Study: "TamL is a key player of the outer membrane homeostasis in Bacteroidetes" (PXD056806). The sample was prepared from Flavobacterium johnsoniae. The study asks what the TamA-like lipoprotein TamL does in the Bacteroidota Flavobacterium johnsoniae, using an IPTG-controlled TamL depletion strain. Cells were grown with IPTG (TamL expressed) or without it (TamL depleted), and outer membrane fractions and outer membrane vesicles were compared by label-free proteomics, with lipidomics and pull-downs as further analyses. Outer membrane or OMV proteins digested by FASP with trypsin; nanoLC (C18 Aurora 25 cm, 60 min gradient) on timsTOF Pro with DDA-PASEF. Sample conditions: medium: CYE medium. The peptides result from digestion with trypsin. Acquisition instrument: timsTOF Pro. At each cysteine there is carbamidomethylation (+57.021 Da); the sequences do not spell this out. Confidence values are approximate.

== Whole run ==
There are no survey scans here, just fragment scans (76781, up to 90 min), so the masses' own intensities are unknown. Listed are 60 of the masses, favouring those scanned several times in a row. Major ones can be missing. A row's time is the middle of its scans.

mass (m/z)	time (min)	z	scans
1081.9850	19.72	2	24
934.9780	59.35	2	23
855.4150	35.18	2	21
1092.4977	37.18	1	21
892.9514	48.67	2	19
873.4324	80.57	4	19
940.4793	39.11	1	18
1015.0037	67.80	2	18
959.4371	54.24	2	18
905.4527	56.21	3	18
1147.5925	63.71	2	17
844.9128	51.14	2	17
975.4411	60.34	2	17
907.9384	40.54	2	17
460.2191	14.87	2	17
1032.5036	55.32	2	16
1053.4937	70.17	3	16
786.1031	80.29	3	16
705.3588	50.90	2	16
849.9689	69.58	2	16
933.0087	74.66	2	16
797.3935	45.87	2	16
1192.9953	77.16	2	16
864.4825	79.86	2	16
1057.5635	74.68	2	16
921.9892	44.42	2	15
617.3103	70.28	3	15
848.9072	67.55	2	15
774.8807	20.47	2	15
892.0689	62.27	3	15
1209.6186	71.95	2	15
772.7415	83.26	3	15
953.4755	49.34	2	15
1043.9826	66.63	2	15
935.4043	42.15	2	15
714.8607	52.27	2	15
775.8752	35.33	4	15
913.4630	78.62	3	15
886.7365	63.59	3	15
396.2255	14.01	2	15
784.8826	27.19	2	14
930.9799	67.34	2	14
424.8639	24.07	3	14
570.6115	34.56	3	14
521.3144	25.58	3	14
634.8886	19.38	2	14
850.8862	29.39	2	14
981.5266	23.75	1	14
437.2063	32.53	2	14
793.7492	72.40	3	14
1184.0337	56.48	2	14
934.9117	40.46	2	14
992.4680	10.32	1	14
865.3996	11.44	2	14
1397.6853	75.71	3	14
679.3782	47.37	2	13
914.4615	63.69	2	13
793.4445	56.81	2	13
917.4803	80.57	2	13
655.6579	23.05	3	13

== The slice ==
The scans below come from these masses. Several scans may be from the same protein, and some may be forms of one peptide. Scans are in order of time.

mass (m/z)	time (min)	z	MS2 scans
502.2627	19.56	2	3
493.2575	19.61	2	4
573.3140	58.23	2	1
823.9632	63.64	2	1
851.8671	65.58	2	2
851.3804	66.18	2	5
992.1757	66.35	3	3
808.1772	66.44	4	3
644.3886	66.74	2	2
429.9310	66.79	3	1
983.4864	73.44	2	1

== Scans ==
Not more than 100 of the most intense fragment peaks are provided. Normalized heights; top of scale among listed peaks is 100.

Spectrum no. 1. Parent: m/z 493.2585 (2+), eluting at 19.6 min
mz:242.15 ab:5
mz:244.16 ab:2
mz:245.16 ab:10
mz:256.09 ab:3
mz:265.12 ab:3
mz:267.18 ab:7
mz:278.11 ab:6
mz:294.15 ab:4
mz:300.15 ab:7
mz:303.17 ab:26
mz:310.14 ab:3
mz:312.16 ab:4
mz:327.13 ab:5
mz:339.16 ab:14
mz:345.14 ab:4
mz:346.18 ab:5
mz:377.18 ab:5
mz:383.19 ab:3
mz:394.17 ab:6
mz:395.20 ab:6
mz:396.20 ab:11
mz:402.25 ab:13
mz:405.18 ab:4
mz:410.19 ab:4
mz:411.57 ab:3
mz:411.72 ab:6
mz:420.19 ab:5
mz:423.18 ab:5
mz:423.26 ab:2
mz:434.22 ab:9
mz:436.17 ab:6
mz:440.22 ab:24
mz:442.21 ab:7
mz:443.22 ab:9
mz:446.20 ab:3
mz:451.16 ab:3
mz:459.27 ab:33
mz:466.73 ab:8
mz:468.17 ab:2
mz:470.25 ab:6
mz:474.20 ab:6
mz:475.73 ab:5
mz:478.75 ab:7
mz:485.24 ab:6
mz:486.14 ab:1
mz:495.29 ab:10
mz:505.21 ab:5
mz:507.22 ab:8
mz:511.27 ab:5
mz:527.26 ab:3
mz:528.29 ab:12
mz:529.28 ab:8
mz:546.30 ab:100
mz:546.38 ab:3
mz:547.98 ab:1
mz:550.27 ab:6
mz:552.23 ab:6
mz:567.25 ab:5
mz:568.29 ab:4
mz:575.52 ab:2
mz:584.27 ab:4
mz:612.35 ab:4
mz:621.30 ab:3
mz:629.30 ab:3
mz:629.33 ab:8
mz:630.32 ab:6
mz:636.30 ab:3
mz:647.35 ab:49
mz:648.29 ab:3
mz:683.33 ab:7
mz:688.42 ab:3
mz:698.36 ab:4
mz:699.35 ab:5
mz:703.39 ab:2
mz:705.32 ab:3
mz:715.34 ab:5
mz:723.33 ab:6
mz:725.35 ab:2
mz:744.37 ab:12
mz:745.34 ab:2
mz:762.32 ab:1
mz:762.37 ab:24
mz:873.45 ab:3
What each peak is: 546.30 -> y6; 647.35 -> y7; 459.27 -> y5; 303.17 -> y3; 440.22 -> b5; 339.16 -> b4; 402.25 -> y4; 744.37 -> y8; 528.29 -> y6-18; 529.28 -> y6-17; 629.33 -> y7-18; 683.33 -> b8; 630.32 -> y7-17; 242.15 -> b3; 312.16 -> LD(-h2o)T internal; 584.27 -> b7; 294.15 -> LD(-h2o)T-18 internal; 383.19 -> ALD(-h2o)T internal; 527.26 -> b6
Best match: GALD(-h2o)TSGVAGR
Certainty: leaning
Lower-ranked matches: nothing close

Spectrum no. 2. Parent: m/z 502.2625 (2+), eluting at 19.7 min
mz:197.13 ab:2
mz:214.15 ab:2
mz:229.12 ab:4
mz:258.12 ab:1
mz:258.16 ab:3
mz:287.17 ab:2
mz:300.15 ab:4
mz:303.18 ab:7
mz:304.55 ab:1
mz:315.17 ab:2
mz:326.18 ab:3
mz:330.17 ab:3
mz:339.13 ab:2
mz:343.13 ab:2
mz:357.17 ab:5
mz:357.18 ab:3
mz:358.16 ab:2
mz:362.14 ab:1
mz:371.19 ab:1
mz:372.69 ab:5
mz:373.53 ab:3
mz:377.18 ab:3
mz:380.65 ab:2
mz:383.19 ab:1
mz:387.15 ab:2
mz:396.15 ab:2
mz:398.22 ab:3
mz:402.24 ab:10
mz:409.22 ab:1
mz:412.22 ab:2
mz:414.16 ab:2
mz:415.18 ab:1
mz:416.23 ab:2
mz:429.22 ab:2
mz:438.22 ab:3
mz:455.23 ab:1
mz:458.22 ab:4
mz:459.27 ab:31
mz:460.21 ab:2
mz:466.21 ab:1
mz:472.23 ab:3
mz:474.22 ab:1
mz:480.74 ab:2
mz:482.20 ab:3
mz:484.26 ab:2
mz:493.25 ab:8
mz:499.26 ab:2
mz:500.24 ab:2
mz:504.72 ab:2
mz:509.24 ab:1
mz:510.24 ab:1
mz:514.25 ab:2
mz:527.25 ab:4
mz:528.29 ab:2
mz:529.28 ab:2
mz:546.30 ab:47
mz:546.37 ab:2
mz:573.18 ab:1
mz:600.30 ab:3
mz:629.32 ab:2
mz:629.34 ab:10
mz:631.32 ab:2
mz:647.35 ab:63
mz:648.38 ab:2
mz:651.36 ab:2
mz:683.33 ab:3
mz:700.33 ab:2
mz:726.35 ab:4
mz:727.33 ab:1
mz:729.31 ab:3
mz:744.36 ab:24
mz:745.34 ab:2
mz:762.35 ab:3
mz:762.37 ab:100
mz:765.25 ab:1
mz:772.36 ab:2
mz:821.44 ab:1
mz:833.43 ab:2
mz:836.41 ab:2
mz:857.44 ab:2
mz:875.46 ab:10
What each peak is: 762.37 -> y8; 647.35 -> y7; 546.30 -> y6; 459.27 -> y5; 744.36 -> y8-18; 402.24 -> y4; 875.46 -> y9; 629.34 -> y7-18; 493.25 -> p-18^2+; 303.18 -> y3; 357.17 -> b4; 372.69 -> y8-18^2+; 300.15 -> ALD internal; 229.12 -> LD internal; 458.22 -> b5; 527.25 -> b6-18; 683.33 -> b8-18; 330.17 -> LDT internal; 438.22 -> y9^2+; 745.34 -> y8-17; 214.15 -> a3; 315.17 -> y7-18^2+; 528.29 -> y6-18; 529.28 -> y6-17; 857.44 -> y9-18; 429.22 -> y9-18^2+
Best match: GALDTSGVAGR
Certainty: confident
Lower-ranked matches: nothing close

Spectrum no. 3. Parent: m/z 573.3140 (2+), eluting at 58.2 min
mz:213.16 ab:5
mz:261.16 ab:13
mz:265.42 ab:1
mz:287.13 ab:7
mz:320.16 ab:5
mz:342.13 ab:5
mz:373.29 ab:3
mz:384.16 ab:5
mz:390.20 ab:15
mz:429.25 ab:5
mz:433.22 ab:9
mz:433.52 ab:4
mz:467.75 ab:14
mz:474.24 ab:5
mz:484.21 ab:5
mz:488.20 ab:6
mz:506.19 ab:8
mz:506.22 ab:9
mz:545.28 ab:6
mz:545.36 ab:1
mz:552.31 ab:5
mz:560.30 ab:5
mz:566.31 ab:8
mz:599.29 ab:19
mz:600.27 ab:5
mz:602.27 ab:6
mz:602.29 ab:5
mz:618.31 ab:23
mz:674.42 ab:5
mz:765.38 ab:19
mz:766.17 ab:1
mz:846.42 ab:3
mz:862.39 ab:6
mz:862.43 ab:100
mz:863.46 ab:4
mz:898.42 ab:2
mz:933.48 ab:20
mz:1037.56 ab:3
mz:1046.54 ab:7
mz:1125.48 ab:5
What each peak is: 862.43 -> y7; 618.31 -> y5; 933.48 -> y8; 765.38 -> y6; 390.20 -> y3; 261.16 -> FI internal; 1046.54 -> y9; 488.20 -> y4-17; 213.16 -> b2; 429.25 -> LAPF internal
Best match: VLAPFIDENK
Certainty: confident
Lower-ranked matches: nothing close

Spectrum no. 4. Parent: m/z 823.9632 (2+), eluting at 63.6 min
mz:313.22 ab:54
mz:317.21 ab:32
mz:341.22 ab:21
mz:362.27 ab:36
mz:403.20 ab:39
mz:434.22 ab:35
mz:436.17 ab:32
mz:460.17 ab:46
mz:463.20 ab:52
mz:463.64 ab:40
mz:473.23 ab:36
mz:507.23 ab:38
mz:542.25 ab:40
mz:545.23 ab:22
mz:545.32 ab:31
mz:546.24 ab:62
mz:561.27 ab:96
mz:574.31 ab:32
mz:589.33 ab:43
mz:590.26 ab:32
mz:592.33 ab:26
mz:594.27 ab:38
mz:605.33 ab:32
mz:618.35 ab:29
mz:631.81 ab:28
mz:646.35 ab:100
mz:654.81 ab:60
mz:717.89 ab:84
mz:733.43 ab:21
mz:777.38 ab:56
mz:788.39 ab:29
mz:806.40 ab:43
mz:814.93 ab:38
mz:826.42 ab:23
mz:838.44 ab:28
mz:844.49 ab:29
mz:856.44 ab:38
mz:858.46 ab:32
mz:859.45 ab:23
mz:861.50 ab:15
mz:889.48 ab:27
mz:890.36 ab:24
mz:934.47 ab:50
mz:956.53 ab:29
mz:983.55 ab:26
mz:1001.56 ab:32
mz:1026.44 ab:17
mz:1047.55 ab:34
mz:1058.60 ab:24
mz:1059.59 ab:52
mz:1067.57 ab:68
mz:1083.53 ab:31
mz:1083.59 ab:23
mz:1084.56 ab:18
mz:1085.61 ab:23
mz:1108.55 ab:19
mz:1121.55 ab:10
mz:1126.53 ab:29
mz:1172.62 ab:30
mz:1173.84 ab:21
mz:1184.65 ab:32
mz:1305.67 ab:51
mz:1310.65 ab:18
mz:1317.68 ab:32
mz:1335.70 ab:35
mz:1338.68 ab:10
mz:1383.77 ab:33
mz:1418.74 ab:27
What each peak is: 646.35 -> b6; 717.89 -> y14^2+; 589.33 -> b5; 1335.70 -> y13; 1001.56 -> y10; 317.21 -> y3; 1317.68 -> y13-18; 1172.62 -> y12; 956.53 -> b9-18; 983.55 -> y10-18; 1058.60 -> y11
Best match: IVVYNGLTNGDAIAVK
Certainty: fairly confident
Lower-ranked matches: nothing close

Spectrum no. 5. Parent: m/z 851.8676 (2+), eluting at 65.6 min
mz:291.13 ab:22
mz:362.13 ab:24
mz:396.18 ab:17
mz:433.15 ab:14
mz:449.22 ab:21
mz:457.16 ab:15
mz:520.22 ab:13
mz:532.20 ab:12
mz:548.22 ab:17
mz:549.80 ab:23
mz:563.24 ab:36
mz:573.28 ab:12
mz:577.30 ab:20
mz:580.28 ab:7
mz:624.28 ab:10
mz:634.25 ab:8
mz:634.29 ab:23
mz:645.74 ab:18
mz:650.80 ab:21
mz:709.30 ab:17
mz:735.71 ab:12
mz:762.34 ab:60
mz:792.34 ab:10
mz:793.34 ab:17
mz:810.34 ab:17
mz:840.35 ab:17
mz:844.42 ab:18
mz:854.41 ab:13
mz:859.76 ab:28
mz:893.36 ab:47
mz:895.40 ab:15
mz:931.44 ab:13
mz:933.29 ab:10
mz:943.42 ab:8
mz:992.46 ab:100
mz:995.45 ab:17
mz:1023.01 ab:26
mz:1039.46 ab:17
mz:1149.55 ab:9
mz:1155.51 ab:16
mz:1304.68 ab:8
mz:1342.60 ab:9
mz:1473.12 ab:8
What each peak is: 992.46 -> y9; 762.34 -> y7; 893.36 -> y8; 563.24 -> y5; 362.13 -> b3; 634.29 -> y6; 548.22 -> b4; 810.34 -> b6; 1155.51 -> y10; 792.34 -> b6-18
Best match: TEMWYVMQADADSR
Certainty: confident
Lower-ranked matches: nothing close

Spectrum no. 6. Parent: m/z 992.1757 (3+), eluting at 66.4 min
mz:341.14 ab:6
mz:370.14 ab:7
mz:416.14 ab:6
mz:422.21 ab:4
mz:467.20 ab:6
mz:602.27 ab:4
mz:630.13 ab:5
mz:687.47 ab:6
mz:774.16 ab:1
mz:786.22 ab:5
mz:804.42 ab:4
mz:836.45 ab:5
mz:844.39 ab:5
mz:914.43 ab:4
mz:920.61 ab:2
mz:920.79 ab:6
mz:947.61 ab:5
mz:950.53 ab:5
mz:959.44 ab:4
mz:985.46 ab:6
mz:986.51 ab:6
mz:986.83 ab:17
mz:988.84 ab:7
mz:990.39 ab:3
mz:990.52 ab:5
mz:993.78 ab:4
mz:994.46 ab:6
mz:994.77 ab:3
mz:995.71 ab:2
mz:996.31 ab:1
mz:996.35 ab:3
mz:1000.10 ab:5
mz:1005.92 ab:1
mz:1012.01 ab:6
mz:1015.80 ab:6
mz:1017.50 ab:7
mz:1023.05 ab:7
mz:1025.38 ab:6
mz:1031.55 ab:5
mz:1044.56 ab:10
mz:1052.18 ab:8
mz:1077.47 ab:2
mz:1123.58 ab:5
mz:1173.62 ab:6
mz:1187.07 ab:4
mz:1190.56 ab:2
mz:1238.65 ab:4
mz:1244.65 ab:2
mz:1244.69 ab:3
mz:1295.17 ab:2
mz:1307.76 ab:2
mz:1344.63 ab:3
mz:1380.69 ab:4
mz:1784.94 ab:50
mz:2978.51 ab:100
What each peak is: 1784.94 -> y16; 986.83 -> p-17^3+ iso1; 986.51 -> p-17^3+; 920.79 -> y25^3+; 1123.58 -> y20^2+; 914.43 -> b9; 1380.69 -> y25^2+; 1344.63 -> b13; 1190.56 -> b11; 1307.76 -> y11; 1077.47 -> b10
Best match: LTN(deam)GNEVNAYIPGEGHNLQEHSIVLVR
Certainty: tentative
Lower-ranked matches: LTNGN(deam)EVNAYIPGEGHNLQEHSIVLVR, doubtful; LTNGNEVN(deam)AYIPGEGHNLQEHSIVLVR, doubtful
The doubt is over which residue is modified.

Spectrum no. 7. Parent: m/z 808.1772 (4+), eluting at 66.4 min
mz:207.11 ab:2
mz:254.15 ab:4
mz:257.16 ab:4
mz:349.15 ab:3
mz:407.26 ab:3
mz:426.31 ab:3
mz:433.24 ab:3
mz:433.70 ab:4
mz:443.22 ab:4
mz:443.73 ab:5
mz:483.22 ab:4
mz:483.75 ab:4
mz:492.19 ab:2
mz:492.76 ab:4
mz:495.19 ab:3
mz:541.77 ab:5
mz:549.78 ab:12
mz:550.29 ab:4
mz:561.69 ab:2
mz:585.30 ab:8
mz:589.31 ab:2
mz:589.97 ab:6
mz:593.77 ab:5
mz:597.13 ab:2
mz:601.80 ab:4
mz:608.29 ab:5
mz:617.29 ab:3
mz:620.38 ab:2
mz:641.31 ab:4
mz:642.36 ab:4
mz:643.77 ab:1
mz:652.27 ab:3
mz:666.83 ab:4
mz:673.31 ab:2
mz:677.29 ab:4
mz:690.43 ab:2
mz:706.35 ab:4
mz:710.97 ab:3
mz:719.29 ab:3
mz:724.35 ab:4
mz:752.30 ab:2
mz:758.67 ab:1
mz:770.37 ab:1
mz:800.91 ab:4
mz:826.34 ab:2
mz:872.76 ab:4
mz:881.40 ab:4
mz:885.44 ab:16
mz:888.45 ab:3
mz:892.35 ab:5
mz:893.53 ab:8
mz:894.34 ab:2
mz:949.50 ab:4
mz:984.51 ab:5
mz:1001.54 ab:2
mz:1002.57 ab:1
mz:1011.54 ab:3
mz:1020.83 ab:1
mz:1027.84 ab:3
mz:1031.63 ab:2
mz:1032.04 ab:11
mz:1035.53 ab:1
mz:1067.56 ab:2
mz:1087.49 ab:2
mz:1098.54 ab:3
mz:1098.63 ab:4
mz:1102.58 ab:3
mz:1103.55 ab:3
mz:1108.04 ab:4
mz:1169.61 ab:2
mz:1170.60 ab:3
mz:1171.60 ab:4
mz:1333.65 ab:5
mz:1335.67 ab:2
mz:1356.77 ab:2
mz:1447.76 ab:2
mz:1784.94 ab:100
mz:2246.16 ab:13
What each peak is: 1784.94 -> y16; 885.44 -> b8; 2246.16 -> y20; 549.78 -> b10^2+; 585.30 -> b11^2+; 984.51 -> b9; 443.73 -> b8^2+ iso1; 443.22 -> b8^2+; 642.36 -> b6; 483.75 -> b9-18^2+; 949.50 -> y17^2+; 257.16 -> y2-17; 492.76 -> b9^2+; 666.83 -> b12^2+; 1098.54 -> b10; 1169.61 -> b11
Best match: VRLTN(deam)GNEVNAYIPGEGHNLQEHSIVLVR
Certainty: tentative
Lower-ranked matches: nothing close

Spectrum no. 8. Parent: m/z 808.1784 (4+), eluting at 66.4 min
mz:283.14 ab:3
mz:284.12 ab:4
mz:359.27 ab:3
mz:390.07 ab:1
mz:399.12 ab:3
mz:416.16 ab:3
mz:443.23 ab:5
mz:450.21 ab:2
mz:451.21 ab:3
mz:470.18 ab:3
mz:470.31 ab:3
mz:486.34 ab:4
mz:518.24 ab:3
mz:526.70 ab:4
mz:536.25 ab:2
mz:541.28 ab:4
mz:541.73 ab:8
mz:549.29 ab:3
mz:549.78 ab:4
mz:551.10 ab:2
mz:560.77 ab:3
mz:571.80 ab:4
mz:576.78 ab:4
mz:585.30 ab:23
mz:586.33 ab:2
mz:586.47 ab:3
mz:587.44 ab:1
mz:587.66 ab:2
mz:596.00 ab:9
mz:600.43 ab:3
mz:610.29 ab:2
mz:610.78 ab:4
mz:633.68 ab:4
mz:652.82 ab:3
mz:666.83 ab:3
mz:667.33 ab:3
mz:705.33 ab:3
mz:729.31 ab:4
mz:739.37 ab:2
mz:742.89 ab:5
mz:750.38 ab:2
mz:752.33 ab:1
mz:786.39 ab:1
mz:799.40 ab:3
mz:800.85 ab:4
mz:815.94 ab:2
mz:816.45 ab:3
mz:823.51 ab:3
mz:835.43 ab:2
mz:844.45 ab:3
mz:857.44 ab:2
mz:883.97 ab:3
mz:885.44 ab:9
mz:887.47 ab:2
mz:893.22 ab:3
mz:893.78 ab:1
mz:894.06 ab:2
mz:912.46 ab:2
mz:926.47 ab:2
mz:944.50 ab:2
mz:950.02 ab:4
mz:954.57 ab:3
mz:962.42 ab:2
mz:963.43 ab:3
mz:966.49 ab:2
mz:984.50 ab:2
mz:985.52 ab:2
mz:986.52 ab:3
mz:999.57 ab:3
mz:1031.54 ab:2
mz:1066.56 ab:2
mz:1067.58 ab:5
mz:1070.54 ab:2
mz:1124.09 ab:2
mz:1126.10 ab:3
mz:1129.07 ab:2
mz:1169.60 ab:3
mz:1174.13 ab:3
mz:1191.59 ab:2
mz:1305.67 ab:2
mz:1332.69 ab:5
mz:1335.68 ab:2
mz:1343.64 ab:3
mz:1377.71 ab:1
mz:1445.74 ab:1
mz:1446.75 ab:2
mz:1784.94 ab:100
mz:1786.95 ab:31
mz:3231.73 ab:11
What each peak is: 1784.94 -> y16; 585.30 -> b11^2+; 885.44 -> b8; 443.23 -> b8^2+; 549.78 -> b10^2+; 486.34 -> y4; 576.78 -> b11-17^2+; 667.33 -> b12^2+ iso1; 816.45 -> y14^2+ iso1; 844.45 -> y15^2+; 666.83 -> b12^2+; 883.97 -> y16-18^2+; 470.31 -> b4; 1169.60 -> b11; 823.51 -> y7; 966.49 -> b9-18; 835.43 -> y15-18^2+; 1066.56 -> y19^2+; 815.94 -> y14^2+; 739.37 -> b7-17; 984.50 -> b9; 1445.74 -> b13
Best match: VRLTN(deam)GNEVNAYIPGEGHNLQEHSIVLVR
Certainty: leaning
Lower-ranked matches: VRLTNGN(deam)EVNAYIPGEGHNLQEHSIVLVR, doubtful
The doubt is over which residue is modified.

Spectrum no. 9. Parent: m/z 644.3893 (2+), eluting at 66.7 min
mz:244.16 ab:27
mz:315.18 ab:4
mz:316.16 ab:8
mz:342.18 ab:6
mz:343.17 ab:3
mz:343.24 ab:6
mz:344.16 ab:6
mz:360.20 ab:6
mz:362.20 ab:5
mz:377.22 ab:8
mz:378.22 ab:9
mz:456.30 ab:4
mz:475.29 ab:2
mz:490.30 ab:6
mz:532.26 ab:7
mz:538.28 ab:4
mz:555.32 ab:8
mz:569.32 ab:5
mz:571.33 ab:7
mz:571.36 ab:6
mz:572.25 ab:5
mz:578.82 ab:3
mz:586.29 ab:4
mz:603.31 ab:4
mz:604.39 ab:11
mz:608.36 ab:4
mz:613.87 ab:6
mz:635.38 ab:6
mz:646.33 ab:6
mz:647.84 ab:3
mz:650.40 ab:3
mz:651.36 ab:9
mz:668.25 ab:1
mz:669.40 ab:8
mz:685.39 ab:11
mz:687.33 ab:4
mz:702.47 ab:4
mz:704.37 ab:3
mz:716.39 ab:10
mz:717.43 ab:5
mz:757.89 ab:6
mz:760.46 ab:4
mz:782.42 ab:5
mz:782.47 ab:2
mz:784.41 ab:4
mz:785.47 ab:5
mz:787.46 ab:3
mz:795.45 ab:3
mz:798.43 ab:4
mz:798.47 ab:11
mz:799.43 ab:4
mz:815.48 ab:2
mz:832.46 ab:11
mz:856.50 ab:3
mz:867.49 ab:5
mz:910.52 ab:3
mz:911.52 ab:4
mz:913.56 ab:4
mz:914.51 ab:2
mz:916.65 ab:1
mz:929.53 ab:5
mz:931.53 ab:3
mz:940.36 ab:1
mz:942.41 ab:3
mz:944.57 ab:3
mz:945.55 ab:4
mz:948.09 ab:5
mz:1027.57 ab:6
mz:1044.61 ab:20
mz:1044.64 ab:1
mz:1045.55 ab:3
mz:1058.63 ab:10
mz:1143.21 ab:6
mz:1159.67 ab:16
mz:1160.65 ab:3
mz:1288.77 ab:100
What each peak is: 244.16 -> y2; 1044.61 -> b9; 1159.67 -> y10; 832.46 -> b7; 685.39 -> y6; 798.47 -> y7; 1058.63 -> y9; 377.22 -> b3; 571.33 -> b10^2+; 360.20 -> b3-17; 490.30 -> b4; 343.24 -> y3; 635.38 -> p-18^2+; 1027.57 -> b9-17; 717.43 -> b6; 945.55 -> b8
Best match: KTFILNDLVPK
Certainty: confident
Lower-ranked matches: nothing close

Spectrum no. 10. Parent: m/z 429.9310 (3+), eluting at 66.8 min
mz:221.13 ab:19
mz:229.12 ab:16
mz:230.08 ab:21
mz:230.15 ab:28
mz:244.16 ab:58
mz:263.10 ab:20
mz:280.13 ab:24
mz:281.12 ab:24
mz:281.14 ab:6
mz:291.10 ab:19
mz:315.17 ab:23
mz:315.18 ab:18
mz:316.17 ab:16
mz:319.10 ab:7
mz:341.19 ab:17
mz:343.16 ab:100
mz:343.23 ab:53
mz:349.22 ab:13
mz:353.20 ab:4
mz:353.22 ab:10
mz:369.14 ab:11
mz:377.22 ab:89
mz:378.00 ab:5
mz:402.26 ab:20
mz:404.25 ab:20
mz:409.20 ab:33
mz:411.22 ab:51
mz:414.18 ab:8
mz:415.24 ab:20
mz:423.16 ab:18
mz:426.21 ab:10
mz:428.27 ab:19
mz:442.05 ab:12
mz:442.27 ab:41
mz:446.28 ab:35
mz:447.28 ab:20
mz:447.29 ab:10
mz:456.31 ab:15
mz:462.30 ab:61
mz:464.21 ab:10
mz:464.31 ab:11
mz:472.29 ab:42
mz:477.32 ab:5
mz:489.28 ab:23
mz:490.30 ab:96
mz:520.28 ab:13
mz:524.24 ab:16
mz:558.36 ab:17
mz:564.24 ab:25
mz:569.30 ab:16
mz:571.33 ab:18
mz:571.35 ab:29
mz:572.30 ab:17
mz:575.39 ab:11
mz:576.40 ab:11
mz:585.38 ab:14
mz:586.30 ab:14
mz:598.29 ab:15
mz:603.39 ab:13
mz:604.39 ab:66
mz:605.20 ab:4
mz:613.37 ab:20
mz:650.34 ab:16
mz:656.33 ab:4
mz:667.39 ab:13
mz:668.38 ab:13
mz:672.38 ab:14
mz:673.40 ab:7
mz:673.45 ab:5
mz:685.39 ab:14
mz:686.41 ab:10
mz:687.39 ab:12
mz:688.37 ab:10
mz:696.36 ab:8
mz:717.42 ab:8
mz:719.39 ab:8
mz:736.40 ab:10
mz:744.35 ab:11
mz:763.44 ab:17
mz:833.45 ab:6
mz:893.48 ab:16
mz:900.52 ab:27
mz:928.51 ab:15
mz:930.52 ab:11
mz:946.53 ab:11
Same neutral mass as scan 9, at another charge and at about the same time. The peaks in common include scan 9's b3, b4, b6, b10^2+, y2, y3 and y6.
What each peak is: 343.16 -> LND internal; 490.30 -> b4; 377.22 -> b3; 462.30 -> a4; 244.16 -> y2; 343.23 -> y3; 472.29 -> b4-18; 571.35 -> y5; 230.15 -> b2; 447.28 -> y8-18^2+; 571.33 -> b10^2+; 456.31 -> y4; 928.51 -> b8-17; 585.38 -> b5-18; 685.39 -> y6; 349.22 -> a3; 603.39 -> b5; 667.39 -> y6-18; 575.39 -> a5; 717.42 -> b6
Best match: KTFILNDLVPK
Certainty: fairly confident
Lower-ranked matches: nothing close

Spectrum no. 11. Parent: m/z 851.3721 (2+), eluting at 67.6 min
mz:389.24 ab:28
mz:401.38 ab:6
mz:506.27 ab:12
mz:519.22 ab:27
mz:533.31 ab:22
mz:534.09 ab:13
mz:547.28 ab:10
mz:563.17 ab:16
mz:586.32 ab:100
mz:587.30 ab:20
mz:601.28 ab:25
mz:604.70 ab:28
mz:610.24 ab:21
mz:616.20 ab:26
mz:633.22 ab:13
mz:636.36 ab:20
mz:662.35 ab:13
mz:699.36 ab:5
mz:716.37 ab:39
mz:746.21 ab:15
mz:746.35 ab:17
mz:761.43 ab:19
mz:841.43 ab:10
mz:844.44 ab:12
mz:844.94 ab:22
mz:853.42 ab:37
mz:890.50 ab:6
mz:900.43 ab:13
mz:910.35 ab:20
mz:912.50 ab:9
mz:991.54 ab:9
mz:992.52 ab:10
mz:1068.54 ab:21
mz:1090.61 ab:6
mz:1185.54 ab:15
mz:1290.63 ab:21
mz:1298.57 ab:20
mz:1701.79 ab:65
What each peak is: 389.24 -> y3; 616.20 -> b6-18; 1068.54 -> y8; 1298.57 -> y10; 761.43 -> y6; 662.35 -> y5
Best match: MANSDDFCVCILEK
Certainty: fairly confident
Lower-ranked matches: nothing close

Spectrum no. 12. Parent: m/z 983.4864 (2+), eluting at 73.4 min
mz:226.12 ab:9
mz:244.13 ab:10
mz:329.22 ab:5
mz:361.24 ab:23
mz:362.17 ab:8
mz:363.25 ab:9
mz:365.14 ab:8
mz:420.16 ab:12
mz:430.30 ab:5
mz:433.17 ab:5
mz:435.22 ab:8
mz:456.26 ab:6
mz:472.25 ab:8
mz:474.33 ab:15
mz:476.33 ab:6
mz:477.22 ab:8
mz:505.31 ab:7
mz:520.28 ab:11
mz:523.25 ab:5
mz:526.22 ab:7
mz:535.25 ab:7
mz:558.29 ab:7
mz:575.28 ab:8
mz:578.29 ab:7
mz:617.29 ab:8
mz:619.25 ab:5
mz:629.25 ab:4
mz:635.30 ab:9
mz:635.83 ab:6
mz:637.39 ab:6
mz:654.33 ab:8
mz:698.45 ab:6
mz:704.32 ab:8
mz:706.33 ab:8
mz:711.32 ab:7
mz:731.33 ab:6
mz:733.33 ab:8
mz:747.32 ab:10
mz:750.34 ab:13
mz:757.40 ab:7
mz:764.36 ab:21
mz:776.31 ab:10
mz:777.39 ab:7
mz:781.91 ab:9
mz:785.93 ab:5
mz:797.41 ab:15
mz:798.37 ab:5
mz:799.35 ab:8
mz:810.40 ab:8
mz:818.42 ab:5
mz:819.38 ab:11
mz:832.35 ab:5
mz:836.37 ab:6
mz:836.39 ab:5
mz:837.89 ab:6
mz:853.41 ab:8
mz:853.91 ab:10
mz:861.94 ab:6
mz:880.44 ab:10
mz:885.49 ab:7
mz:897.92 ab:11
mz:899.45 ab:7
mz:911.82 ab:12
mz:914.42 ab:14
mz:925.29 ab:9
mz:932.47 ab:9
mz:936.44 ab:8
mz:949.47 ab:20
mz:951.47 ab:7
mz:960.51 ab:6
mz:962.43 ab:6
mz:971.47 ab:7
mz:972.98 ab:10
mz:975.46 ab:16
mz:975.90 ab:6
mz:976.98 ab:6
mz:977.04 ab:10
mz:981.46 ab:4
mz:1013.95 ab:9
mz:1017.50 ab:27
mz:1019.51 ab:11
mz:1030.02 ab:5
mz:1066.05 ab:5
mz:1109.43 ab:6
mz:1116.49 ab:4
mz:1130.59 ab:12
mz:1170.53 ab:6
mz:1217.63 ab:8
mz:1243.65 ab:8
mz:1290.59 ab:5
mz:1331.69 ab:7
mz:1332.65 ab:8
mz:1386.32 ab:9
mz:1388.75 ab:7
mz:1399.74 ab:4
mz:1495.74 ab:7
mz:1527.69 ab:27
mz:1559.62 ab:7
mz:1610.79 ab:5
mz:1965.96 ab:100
What each peak is: 1965.96 -> p; 1017.50 -> y8; 361.24 -> y3; 949.47 -> b9; 474.33 -> y4; 797.41 -> y6; 1130.59 -> y9; 853.91 -> y14-17^2+ iso1; 244.13 -> b3; 635.30 -> b6; 226.12 -> b3-18; 617.29 -> b6-18; 853.41 -> y14-17^2+; 1217.63 -> y10; 1331.69 -> y11; 861.94 -> y14^2+; 731.33 -> b7-18; 836.37 -> b8; 637.39 -> y5
Best match: ATALDYNSIGYCYILTK
Certainty: tentative
Lower-ranked matches: ATALDYNSIGYCYLLTK, tentative
Leucine and isoleucine cannot be told apart here.

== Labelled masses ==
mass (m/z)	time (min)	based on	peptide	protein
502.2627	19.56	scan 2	GALDTSGVAGR	rpsL
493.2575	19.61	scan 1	GALD(-h2o)TSGVAGR (uncertain)	rpsL, if the peptide is right
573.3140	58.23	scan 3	VLAPFIDENK	Exporter of the RND superfamily-like protein (A5FME4)
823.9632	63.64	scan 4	IVVYNGLTNGDAIAVK	RND family efflux transporter, MFP subunit (A0A1M5UNT3)
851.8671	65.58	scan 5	TEMWYVMQADADSR	Phosphohexomutase (A5FNC2)
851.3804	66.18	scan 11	MANSDDFCVCILEK	Uncharacterized protein (A0A1M5V0J2)
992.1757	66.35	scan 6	LTN(deam)GNEVNAYIPGEGHNLQEHSIVLVR (only a guess)	rpsL, if the peptide is right
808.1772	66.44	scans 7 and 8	VRLTN(deam)GNEVNAYIPGEGHNLQEHSIVLVR (site uncertain)	rpsL
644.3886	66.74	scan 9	KTFILNDLVPK	Exporter of the RND superfamily-like protein (A5FME4)
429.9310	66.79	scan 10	KTFILNDLVPK	Exporter of the RND superfamily-like protein (A5FME4)
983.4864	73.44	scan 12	ATALDYNSIGYCYILTK (I or L uncertain)	Uncharacterized protein (A0A1M5V0J2)

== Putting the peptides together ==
- Scans 2 and 8: 2 peptides of Small ribosomal subunit protein uS12 (rpsL, A5FMY5). These scans cover residues 55-83 and 100-110 of its 127 residues. Scans 1, 6 and 7 may belong here too.
- Scans 3, 9 and 10: 2 peptides of Exporter of the RND superfamily-like protein (Fjoh_0581, A5FME4). These scans cover residues 129-138 and 188-198 of its 788 residues.
- Scans 11 and 12: 2 peptides of Uncharacterized protein (SAMN05444388_11568, A0A1M5V0J2). These scans cover residues 213-226 and 298-314 of its 400 residues.